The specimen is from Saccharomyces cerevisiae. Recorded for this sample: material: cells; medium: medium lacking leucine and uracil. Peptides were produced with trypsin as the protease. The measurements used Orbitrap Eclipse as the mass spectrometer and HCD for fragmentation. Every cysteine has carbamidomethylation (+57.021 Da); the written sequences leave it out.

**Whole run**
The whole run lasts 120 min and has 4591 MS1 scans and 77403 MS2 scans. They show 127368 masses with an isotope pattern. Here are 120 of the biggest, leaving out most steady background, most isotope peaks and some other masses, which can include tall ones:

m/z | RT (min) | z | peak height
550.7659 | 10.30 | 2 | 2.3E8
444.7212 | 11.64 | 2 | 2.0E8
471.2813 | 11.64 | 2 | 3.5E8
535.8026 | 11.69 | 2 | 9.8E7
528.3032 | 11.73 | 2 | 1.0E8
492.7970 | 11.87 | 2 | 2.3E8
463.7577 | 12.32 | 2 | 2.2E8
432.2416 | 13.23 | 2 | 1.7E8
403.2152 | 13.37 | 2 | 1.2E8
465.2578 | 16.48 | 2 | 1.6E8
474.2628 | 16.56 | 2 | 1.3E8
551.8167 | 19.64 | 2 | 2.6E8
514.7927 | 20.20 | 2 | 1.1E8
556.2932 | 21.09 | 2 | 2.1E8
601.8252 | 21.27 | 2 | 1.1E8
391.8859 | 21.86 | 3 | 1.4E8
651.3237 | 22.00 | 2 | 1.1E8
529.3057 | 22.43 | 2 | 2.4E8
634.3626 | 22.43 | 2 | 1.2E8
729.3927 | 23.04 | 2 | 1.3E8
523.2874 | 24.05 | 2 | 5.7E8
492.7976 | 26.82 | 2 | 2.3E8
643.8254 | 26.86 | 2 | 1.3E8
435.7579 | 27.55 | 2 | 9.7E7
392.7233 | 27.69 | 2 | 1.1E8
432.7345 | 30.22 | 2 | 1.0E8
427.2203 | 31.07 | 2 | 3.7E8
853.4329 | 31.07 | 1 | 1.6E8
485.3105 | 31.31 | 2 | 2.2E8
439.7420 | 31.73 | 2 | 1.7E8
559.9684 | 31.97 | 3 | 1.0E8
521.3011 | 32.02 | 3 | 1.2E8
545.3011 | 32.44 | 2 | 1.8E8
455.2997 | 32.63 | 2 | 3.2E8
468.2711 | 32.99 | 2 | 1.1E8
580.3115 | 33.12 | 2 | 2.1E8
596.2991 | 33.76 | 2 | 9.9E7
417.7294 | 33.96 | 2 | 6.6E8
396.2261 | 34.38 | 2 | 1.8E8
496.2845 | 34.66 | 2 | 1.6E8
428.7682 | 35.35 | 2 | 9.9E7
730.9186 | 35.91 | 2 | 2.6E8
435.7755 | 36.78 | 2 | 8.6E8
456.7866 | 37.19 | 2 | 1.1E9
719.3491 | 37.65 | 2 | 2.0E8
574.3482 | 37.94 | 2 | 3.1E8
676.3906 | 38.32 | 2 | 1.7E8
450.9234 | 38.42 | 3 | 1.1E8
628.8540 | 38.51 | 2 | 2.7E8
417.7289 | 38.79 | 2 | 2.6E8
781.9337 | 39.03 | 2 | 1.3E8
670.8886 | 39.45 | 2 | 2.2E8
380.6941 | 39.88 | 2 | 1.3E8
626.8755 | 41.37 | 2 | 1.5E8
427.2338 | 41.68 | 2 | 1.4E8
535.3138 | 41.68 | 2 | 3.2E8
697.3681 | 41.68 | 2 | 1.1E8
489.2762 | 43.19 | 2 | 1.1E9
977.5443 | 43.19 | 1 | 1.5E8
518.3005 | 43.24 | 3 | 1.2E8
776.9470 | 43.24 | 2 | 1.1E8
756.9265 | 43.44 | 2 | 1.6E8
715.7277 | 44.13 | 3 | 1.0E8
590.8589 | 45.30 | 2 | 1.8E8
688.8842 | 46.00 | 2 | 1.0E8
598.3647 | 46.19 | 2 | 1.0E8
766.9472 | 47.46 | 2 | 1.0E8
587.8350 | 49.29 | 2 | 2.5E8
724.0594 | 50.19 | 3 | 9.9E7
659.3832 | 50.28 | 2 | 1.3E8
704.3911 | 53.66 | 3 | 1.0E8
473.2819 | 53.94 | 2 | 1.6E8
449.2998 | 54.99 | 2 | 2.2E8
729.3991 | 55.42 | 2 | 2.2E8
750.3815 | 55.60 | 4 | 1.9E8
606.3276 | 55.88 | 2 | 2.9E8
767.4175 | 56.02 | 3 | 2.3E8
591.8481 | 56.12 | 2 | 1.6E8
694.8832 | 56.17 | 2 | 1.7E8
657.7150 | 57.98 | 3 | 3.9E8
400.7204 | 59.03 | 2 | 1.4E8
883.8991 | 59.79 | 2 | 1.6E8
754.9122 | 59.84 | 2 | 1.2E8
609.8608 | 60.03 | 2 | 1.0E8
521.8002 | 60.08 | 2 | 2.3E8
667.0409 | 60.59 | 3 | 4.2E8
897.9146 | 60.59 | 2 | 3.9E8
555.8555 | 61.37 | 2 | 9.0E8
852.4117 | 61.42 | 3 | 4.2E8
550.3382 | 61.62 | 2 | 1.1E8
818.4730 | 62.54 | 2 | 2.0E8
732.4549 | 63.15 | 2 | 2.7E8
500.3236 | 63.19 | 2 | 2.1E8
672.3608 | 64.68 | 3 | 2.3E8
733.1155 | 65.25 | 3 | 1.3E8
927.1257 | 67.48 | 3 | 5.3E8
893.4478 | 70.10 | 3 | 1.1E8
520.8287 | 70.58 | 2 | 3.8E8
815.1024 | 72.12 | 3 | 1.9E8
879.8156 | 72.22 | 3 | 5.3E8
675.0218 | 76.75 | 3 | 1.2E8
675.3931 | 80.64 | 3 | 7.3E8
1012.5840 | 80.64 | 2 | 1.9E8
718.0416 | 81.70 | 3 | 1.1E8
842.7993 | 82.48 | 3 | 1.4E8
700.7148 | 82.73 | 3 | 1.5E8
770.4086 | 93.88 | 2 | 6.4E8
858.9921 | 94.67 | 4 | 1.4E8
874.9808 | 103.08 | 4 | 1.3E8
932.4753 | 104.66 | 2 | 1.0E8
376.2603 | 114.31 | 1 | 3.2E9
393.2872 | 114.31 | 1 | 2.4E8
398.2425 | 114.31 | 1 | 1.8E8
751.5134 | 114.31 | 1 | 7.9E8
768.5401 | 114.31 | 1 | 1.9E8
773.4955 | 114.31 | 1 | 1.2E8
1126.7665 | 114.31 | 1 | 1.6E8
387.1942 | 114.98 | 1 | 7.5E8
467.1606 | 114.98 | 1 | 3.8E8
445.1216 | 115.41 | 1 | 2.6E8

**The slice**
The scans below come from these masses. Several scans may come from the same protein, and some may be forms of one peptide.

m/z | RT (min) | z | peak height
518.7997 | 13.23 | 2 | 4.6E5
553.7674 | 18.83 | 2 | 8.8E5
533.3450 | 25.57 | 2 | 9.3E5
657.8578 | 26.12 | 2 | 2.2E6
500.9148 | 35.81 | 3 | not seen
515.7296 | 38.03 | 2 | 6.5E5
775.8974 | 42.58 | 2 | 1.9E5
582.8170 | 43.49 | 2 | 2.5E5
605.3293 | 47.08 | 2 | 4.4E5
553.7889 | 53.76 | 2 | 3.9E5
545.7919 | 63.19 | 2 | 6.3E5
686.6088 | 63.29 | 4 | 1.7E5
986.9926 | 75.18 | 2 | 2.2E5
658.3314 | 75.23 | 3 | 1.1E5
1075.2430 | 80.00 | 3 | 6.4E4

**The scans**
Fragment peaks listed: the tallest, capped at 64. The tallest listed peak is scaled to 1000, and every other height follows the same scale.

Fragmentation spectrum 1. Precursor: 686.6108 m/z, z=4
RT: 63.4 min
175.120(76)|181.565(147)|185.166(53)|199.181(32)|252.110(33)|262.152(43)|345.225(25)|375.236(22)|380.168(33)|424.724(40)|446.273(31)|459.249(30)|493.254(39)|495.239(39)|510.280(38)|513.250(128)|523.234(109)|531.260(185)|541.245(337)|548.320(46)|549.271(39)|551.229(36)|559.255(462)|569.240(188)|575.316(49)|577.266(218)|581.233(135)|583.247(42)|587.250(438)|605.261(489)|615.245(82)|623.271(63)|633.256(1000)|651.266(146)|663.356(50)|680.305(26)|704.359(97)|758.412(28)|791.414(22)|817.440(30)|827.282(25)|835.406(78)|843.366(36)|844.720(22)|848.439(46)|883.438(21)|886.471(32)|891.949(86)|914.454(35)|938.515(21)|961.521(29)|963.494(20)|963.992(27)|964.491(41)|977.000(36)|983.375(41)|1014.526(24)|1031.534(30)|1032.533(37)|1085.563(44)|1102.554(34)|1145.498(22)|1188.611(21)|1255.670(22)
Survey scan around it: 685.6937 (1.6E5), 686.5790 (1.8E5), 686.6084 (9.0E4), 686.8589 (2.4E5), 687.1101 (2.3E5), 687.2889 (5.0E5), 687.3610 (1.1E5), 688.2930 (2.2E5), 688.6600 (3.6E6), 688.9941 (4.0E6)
Peptide candidates: {"NHQIK(+42.01)QGLISEDHK(+42.01)DVIEEALSR": "highly likely"}
From: U3 small nucleolar RNA-associated protein 7 (UTP7, P40055)
Matched peaks: 175.120 y(1); 262.152 y(2); 375.236 y(3); 446.273 y(4); 575.316 y(5); 704.359 y(6); 817.440 y(7); 1031.534 y(9); 835.406 y(14)(2+); 891.949 y(15)(2+); 977.000 y(17)(2+); 252.110 b(2); 380.168 b(3); 493.254 b(4); 663.356 b(5); 791.414 b(6); 848.439 b(7); 424.724 b(7)(2+); 961.521 b(8); 914.454 b(15)(2+); 963.992 b(16)(2+); 883.438 y(15)-NH3(2+); 964.491 b(16)(2+) 13C; 1032.533 y(9) 13C

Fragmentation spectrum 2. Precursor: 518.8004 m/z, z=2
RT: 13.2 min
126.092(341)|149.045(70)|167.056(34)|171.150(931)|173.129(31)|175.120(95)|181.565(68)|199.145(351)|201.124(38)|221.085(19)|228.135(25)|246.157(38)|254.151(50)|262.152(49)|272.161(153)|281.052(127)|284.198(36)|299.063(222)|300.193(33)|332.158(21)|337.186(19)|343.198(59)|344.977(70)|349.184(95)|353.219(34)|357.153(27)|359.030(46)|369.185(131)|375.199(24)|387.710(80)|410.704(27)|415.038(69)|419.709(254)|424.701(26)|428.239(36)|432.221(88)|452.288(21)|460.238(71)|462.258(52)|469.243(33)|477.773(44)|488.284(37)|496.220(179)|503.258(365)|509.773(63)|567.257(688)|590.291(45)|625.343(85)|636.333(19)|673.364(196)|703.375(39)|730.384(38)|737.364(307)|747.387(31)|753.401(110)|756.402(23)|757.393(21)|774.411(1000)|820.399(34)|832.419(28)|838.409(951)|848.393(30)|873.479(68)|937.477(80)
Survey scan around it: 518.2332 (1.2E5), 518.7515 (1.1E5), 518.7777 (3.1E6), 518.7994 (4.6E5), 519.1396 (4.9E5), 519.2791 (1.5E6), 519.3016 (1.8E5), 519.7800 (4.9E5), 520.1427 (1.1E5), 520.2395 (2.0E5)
Peptide candidates: {"LK(+42.01)QHIEAR": "almost certain"}
From: U3 small nucleolar RNA-associated protein 7 (UTP7, P40055)
Matched peaks: 175.120 y(1); 246.157 y(2); 375.199 y(3); 488.284 y(4); 625.343 y(5); 753.401 y(6); 462.258 y(7)(2+); 284.198 b(2); 774.411 b(6)-NH3; 387.710 b(6)-NH3(2+); 126.092 imm. K(ac)-NH3

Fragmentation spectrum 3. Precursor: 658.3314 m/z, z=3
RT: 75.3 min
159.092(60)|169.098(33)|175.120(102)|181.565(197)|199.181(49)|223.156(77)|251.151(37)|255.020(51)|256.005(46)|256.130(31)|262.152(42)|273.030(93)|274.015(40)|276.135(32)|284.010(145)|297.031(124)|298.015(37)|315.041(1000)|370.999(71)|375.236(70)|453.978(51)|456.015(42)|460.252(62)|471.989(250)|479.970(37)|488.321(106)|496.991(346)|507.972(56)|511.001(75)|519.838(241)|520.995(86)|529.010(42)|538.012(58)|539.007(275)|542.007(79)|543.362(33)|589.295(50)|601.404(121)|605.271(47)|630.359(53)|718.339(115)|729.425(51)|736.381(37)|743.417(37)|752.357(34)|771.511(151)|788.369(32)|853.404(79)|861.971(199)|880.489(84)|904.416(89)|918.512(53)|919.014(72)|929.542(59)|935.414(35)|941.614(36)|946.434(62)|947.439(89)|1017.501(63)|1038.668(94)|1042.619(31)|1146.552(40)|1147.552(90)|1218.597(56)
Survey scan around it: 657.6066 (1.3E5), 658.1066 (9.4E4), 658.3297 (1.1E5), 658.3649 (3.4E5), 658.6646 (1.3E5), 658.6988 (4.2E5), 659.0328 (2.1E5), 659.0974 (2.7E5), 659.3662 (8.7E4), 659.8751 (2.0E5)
Peptide candidates: {"LLTPDDMK(+42.01)LWEESPTR": "more likely than not", "(+42.01)-LLTPDDMKLWEESPTR": "less likely"}
From: Serine/threonine-protein phosphatase 2A activator 2 (RRD2, Q12461)
Matched peaks (first sequence): 175.120 y(1); 460.252 y(4); 589.295 y(5); 718.339 y(6); 904.416 y(7); 1017.501 y(8); 199.181 a(2); 159.092 imm. W

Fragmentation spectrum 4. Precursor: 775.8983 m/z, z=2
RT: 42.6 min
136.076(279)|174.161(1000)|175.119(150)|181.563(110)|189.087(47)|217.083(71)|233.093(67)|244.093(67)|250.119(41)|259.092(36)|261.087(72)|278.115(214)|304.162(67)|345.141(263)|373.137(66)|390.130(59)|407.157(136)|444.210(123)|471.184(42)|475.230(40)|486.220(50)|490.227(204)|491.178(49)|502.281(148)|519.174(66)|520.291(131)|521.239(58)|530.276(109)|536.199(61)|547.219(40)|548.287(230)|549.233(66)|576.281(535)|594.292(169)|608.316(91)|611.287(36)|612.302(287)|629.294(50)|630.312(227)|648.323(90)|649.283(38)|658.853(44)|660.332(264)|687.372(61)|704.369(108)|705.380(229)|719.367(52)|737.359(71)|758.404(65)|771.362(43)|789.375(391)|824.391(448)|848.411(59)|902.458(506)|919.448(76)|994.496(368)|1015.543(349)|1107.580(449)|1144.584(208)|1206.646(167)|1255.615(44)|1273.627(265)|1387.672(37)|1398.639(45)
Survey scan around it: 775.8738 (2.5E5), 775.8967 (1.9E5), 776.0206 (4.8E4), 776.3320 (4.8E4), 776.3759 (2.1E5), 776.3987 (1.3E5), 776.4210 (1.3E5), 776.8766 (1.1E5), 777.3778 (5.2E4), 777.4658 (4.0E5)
Peptide candidates: {"SEQVLK(+42.01)SESQAFR": "almost certain"}
From: DNA-directed RNA polymerase, mitochondrial (RPO41, P13433)
Matched peaks: 175.119 y(1); 608.316 y(5); 737.359 y(6); 824.391 y(7); 994.496 y(8); 1107.580 y(9); 1206.646 y(10); 217.083 b(2); 345.141 b(3); 444.210 b(4); 658.853 y(11)-H2O(2+); 189.087 a(2)

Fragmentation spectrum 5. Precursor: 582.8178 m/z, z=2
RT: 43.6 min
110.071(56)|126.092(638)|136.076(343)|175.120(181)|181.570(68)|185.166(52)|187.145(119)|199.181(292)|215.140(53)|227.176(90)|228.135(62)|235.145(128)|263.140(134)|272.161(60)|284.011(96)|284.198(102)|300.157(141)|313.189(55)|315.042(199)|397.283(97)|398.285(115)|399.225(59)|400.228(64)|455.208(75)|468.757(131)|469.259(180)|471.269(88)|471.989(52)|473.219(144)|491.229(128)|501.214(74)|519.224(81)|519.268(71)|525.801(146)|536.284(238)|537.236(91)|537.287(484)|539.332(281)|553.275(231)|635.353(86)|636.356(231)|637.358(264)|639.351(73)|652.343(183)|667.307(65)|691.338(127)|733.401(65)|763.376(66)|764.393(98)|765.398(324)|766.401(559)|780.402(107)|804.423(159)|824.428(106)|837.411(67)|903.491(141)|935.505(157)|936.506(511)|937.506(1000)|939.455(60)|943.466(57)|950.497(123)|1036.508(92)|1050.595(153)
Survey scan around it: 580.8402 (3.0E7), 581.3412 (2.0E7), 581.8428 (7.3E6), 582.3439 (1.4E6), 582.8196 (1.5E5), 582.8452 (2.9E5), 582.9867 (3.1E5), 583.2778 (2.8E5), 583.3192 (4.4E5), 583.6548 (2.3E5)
Peptide candidates: {"VQGFYVPQAR": "about even"}
From: SCF E3 ubiquitin ligase complex F-box protein GRR1 (GRR1, P24814), if the peptide is right
Matched peaks: 175.120 y(1); 471.269 y(4); 733.401 y(6); 228.135 b(2); 136.076 imm. Y

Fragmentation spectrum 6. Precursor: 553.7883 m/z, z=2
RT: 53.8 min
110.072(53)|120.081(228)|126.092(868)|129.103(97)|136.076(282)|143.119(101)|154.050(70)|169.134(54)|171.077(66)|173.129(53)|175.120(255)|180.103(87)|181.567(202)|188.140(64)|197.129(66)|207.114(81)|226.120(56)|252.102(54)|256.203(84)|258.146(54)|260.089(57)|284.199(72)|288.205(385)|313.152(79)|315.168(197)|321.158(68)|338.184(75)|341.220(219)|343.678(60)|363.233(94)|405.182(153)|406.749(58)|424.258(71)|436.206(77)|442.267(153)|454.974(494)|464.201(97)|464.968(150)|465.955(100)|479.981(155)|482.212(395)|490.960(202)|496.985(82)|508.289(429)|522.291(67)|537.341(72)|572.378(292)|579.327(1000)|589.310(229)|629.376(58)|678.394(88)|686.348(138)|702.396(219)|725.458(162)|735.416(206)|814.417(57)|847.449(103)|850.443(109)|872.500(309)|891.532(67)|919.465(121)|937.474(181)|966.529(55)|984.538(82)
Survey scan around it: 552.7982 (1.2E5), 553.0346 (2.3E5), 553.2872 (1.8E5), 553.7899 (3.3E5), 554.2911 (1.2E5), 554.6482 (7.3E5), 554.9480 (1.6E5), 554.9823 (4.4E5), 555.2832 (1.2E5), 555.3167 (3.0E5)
Peptide candidates: {"SM(+15.99)K(+42.01)IWDIR": "highly likely"}
From: U3 small nucleolar RNA-associated protein 7 (UTP7, P40055)
Matched peaks: 175.120 y(1); 288.205 y(2); 589.310 y(4); 702.396 y(5); 872.500 y(6); 405.182 b(3); 171.077 b(2)-CH4SO; 126.092 imm. K(ac)-NH3; 143.119 imm. K(ac)

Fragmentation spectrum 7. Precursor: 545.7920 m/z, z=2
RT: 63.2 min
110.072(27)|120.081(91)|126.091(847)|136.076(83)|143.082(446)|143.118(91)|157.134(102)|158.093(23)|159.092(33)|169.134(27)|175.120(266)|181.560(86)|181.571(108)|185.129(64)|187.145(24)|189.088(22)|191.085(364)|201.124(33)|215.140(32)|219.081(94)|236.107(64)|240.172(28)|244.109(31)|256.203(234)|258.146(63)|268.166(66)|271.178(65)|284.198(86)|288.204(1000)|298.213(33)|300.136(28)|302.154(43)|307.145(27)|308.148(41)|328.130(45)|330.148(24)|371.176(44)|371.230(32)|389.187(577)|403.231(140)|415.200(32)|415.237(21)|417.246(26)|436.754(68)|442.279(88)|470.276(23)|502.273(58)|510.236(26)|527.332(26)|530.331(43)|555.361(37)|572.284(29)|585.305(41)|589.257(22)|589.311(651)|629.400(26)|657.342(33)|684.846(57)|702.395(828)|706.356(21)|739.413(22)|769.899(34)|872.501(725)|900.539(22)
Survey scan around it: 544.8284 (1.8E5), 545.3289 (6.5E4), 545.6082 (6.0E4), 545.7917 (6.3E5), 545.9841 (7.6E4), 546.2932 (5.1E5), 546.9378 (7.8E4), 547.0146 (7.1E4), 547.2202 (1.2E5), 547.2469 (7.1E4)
Against scan 6, this peptide measures about 15.99 Da lighter. Recurring here: scan 6's y(1), y(2), y(4), y(5) and y(6). Moved by the same mass: scan 6's b(3) to 389.187.
Peptide candidates: {"SMK(+42.01)IWDIR": "almost certain"}
From: U3 small nucleolar RNA-associated protein 7 (UTP7, P40055)
Matched peaks: 175.120 y(1); 288.204 y(2); 403.231 y(3); 589.311 y(4); 702.395 y(5); 872.501 y(6); 436.754 y(6)(2+); 219.081 b(2); 389.187 b(3); 502.273 b(4); 158.093 y(1)-NH3; 271.178 y(2)-NH3; 572.284 y(4)-NH3; 371.176 b(3)-H2O; 191.085 a(2); 256.203 int. K(+42.01)I-CO; 284.198 int. K(+42.01)I; 302.154 int. MK(+42.01); 415.200 int. IWD; 415.237 int. MK(+42.01)I; 470.276 int. K(+42.01)IW; 585.305 int. K(+42.01)IWD; 126.091 imm. K(ac)-NH3; 143.118 imm. K(ac); 159.092 imm. W

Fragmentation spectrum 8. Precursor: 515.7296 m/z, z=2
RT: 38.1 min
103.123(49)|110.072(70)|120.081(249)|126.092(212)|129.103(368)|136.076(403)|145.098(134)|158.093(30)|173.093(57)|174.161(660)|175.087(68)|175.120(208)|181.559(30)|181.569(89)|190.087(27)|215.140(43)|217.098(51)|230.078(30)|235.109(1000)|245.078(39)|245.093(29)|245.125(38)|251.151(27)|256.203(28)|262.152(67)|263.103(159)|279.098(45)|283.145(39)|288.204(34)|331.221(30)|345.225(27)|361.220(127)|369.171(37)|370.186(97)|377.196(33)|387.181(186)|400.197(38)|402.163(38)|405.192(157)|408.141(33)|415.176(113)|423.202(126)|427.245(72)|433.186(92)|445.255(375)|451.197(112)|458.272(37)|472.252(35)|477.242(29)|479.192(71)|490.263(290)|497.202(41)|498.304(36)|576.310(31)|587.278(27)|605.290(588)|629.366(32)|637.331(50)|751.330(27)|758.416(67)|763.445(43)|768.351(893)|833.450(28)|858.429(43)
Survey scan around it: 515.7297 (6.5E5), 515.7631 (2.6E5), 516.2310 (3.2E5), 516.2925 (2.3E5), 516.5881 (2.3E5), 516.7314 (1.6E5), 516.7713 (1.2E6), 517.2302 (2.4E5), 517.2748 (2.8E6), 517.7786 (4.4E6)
Peptide candidates: {"DFYDEVSR": "almost certain"}
From: Serine/threonine-protein phosphatase 2A activator 2 (RRD2, Q12461)
Matched peaks: 175.120 y(1); 262.152 y(2); 361.220 y(3); 490.263 y(4); 605.290 y(5); 768.351 y(6); 263.103 b(2); 158.093 y(1)-NH3; 245.125 y(2)-NH3; 472.252 y(4)-H2O; 587.278 y(5)-H2O; 751.330 y(6)-NH3; 245.093 b(2)-H2O; 235.109 a(2); 245.078 int. DE; 279.098 int. YD; 408.141 int. YDE; 120.081 imm. F; 136.076 imm. Y

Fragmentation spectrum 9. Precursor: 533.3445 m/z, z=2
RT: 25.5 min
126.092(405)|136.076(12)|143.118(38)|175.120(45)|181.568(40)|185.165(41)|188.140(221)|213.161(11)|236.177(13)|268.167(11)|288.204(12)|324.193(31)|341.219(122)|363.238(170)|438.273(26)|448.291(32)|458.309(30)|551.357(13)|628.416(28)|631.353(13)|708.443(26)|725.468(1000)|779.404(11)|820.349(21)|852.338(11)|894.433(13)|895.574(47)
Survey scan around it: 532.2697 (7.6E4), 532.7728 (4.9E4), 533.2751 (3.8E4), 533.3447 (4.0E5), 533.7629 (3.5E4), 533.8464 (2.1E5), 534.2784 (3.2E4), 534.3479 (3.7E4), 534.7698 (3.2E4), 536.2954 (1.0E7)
Peptide candidates: {"IVNLAPK(+42.01)LR": "about even"}
From: SCF E3 ubiquitin ligase complex F-box protein GRR1 (GRR1, P24814), if the peptide is right
Matched peaks: 175.120 y(1); 288.204 y(2); 458.309 y(3); 213.161 b(2); 185.165 a(2); 126.092 imm. K(ac)-NH3; 143.118 imm. K(ac)

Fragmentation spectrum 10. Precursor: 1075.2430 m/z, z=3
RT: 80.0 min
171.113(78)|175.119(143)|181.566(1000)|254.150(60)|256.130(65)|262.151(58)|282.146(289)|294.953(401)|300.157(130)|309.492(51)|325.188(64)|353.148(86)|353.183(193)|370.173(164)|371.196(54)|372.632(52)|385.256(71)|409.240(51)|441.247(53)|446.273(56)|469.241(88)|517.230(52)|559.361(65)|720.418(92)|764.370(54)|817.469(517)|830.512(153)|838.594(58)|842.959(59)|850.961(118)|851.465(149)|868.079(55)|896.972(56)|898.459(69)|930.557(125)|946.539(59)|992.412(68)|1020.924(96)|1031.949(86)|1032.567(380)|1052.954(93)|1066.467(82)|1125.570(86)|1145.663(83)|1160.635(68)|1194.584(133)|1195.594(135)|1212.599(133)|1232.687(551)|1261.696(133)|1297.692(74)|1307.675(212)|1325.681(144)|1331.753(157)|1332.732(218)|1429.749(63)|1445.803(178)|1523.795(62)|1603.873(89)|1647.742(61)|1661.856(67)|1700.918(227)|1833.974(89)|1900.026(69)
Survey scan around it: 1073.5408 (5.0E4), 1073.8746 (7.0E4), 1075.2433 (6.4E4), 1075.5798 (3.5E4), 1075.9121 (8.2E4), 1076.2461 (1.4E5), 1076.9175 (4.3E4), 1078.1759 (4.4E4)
Peptide candidates: {"NFK(+42.01)QLHSVESLPTPGTNVSISDTGLLALSR": "almost certain"}
From: U3 small nucleolar RNA-associated protein 7 (UTP7, P40055)
Matched peaks: 175.119 y(1); 262.151 y(2); 446.273 y(4); 559.361 y(5); 830.512 y(8); 1032.567 y(10); 1145.663 y(11); 1232.687 y(12); 1331.753 y(13); 1445.803 y(14); 1603.873 y(16); 1700.918 y(17); 850.961 y(17)(2+); 1332.732 y(26)(2+); 1125.570 b(9); 1212.599 b(10); 1325.681 b(11); 1523.795 b(13); 1194.584 b(10)-H2O; 1195.594 b(10)-NH3; 1307.675 b(11)-H2O; 1297.692 a(11); 256.130 int. TPG; 353.183 int. PTPG; 370.173 int. PGTN; 469.241 int. PGTNV; 851.465 y(17)(2+) 13C

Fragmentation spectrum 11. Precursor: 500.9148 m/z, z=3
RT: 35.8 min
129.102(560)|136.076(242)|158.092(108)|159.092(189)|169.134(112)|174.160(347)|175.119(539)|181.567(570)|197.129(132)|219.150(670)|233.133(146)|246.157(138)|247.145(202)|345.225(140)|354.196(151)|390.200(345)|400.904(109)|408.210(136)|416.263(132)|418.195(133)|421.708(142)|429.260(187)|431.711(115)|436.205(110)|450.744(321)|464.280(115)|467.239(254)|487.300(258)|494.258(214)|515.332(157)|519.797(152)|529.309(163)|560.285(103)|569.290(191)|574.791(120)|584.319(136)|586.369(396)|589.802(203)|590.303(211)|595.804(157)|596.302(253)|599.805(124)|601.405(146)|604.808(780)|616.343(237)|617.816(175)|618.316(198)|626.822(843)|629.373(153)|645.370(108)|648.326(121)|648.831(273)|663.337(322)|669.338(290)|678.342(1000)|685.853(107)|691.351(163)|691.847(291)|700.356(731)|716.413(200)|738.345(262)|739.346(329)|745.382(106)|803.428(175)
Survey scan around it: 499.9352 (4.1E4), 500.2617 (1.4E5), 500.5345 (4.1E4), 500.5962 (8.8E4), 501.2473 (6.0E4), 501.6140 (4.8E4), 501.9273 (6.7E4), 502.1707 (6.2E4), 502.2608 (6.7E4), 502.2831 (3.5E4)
Peptide candidates: {"WK(+42.01)HDFEEAK(+42.01)AR": "more likely than not"}
From: DNA-directed RNA polymerase, mitochondrial (RPO41, P13433), if the peptide is right
Matched peaks: 175.119 y(1); 246.157 y(2); 416.263 y(3); 487.300 y(4); 616.343 y(5); 745.382 y(6); 158.092 y(1)-NH3; 159.092 imm. W

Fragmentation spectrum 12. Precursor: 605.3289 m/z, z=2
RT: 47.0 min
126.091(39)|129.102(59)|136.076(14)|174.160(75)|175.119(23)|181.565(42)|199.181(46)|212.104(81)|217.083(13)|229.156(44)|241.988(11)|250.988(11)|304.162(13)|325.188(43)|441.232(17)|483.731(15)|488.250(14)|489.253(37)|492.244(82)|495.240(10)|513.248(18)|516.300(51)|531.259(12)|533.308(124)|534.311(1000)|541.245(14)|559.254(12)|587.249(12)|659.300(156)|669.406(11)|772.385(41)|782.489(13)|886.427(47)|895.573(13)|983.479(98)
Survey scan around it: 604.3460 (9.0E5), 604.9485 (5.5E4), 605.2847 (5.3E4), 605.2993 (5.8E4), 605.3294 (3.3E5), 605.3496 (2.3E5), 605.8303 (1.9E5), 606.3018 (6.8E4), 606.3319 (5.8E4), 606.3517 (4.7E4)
Peptide candidates: {"LLPNLPEEER": "almost certain"}
From: SCF E3 ubiquitin ligase complex F-box protein GRR1 (GRR1, P24814)
Matched peaks: 175.119 y(1); 304.162 y(2); 659.300 y(5); 772.385 y(6); 886.427 y(7); 983.479 y(8); 492.244 y(8)(2+); 483.731 y(8)-NH3(2+); 199.181 a(2); 325.188 int. LPN

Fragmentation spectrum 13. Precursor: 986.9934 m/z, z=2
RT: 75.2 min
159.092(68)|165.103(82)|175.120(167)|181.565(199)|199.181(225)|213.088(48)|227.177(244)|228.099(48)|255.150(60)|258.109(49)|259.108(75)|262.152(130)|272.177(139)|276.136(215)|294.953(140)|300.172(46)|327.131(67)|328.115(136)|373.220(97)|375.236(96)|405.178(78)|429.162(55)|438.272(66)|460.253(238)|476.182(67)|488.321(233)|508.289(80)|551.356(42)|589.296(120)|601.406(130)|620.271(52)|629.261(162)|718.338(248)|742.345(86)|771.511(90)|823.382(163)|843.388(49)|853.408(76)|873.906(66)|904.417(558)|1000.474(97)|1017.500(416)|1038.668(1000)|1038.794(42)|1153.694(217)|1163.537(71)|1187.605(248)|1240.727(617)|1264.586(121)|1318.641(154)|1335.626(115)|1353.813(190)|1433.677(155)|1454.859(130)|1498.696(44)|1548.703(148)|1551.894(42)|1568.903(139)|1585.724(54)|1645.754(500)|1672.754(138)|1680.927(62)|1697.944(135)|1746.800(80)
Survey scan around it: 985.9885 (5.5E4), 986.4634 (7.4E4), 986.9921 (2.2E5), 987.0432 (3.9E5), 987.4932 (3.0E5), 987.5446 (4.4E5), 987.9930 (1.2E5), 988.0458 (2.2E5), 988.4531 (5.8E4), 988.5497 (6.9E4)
Peptide candidates: {"LLTPDDMK(+42.01)LWEESPTR": "almost certain"}
From: Serine/threonine-protein phosphatase 2A activator 2 (RRD2, Q12461)
Matched peaks: 175.120 y(1); 373.220 y(3); 460.253 y(4); 589.296 y(5); 718.338 y(6); 904.417 y(7); 1017.500 y(8); 1187.605 y(9); 1318.641 y(10); 1433.677 y(11); 1548.703 y(12); 1645.754 y(13); 823.382 y(13)(2+); 1746.800 y(14); 873.906 y(14)(2+); 227.177 b(2); 1000.474 y(8)-NH3; 199.181 a(2); 213.088 int. PD; 272.177 int. LW-CO; 300.172 int. LW; 328.115 int. PDD; 429.162 int. TPDD; 629.261 int. PDDMK(+42.01); 742.345 int. PDDMK(+42.01)L; 159.092 imm. W

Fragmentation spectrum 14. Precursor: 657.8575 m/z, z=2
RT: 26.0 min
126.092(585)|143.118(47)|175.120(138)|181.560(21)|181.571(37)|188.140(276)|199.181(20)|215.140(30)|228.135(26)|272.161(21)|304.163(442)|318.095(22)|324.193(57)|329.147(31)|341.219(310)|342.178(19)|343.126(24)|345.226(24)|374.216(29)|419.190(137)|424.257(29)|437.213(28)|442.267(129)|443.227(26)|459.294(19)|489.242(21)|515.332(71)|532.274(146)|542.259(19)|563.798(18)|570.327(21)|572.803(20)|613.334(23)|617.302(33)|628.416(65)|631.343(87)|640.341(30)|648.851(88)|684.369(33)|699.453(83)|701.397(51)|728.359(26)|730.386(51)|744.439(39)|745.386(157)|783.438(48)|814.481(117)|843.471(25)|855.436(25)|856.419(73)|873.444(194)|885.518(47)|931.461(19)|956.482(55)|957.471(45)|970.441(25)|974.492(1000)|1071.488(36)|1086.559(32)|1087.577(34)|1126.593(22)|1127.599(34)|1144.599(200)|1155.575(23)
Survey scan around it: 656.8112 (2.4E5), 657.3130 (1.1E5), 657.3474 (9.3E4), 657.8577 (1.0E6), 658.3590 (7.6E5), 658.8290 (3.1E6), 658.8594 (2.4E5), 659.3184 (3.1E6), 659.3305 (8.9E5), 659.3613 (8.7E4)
Peptide candidates: {"K(+42.01)K(+42.01)TQNVIDER": "highly likely"}
From: U3 small nucleolar RNA-associated protein 7 (UTP7, P40055)
Matched peaks: 175.120 y(1); 304.163 y(2); 419.190 y(3); 532.274 y(4); 631.343 y(5); 745.386 y(6); 873.444 y(7); 974.492 y(8); 1144.599 y(9); 572.803 y(9)(2+); 341.219 b(2); 442.267 b(3); 570.327 b(4); 684.369 b(5); 783.438 b(6); 613.334 y(5)-H2O; 728.359 y(6)-NH3; 855.436 y(7)-H2O; 856.419 y(7)-NH3; 956.482 y(8)-H2O; 957.471 y(8)-NH3; 1126.593 y(9)-H2O; 563.798 y(9)-H2O(2+); 324.193 b(2)-NH3; 424.257 b(3)-H2O; 143.118 a(1); 648.851 p-H2O(2+); 272.161 int. K(+42.01)T; 342.178 int. QNV; 443.227 int. TQNV; 126.092 imm. K(ac)-NH3

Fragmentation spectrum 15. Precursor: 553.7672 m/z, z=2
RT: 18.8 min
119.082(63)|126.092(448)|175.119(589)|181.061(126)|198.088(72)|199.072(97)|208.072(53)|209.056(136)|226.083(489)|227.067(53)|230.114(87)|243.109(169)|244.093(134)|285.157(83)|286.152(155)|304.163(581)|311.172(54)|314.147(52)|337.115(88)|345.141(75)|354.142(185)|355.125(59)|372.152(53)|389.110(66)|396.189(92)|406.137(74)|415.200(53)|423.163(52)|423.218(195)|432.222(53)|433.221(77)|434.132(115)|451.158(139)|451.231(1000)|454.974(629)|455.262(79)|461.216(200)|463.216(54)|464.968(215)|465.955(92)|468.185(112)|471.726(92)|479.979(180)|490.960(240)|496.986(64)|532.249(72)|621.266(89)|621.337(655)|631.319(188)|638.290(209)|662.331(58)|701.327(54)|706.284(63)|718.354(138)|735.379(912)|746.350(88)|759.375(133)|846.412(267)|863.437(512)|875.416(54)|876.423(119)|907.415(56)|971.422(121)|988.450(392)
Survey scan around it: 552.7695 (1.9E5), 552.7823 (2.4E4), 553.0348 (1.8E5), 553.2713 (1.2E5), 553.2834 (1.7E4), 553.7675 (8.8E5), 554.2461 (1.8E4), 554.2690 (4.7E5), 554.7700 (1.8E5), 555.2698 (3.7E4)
Peptide candidates: {"ENQNK(+42.01)FER": "almost certain"}
From: U3 small nucleolar RNA-associated protein 7 (UTP7, P40055)
Matched peaks: 175.119 y(1); 304.163 y(2); 451.231 y(3); 621.337 y(4); 311.172 y(4)(2+); 735.379 y(5); 863.437 y(6); 432.222 y(6)(2+); 244.093 b(2); 372.152 b(3); 286.152 y(2)-H2O; 433.221 y(3)-H2O; 718.354 y(5)-NH3; 846.412 y(6)-NH3; 423.218 y(6)-H2O(2+); 226.083 b(2)-H2O; 227.067 b(2)-NH3; 354.142 b(3)-H2O; 355.125 b(3)-NH3; 468.185 b(4)-H2O; 638.290 b(5)-H2O; 243.109 int. NQ; 285.157 int. NK(+42.01); 126.092 imm. K(ac)-NH3

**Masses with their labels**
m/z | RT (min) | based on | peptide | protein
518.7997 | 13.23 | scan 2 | LK(+42.01)QHIEAR | UTP7
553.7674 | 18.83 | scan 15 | ENQNK(+42.01)FER | UTP7
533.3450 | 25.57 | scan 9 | IVNLAPK(+42.01)LR (only a guess) | GRR1, if the peptide is right
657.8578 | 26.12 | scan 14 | K(+42.01)K(+42.01)TQNVIDER | UTP7
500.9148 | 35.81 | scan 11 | WK(+42.01)HDFEEAK(+42.01)AR (uncertain) | RPO41, if the peptide is right
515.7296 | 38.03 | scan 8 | DFYDEVSR | RRD2
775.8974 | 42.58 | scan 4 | SEQVLK(+42.01)SESQAFR | RPO41
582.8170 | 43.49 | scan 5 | VQGFYVPQAR (only a guess) | GRR1, if the peptide is right
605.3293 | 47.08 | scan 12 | LLPNLPEEER | GRR1
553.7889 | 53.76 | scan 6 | SM(+15.99)K(+42.01)IWDIR | UTP7
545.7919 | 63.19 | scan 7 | SMK(+42.01)IWDIR | UTP7
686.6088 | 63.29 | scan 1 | NHQIK(+42.01)QGLISEDHK(+42.01)DVIEEALSR | UTP7
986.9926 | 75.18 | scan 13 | LLTPDDMK(+42.01)LWEESPTR | RRD2
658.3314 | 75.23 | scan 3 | LLTPDDMK(+42.01)LWEESPTR (site uncertain) | RRD2
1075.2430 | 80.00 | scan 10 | NFK(+42.01)QLHSVESLPTPGTNVSISDTGLLALSR | UTP7

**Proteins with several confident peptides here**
- Scans 1, 2, 6, 7, 10, 14 and 15: 6 peptides of U3 small nucleolar RNA-associated protein 7 (UTP7, P40055). These scans cover residues 16-23, 187-194, 297-334, 503-512 and 530-552 of its 554 residues.
- Scans 3, 8 and 13: 2 peptides of Serine/threonine-protein phosphatase 2A activator 2 (RRD2, Q12461). These scans cover residues 7-22 and 87-94 of its 358 residues.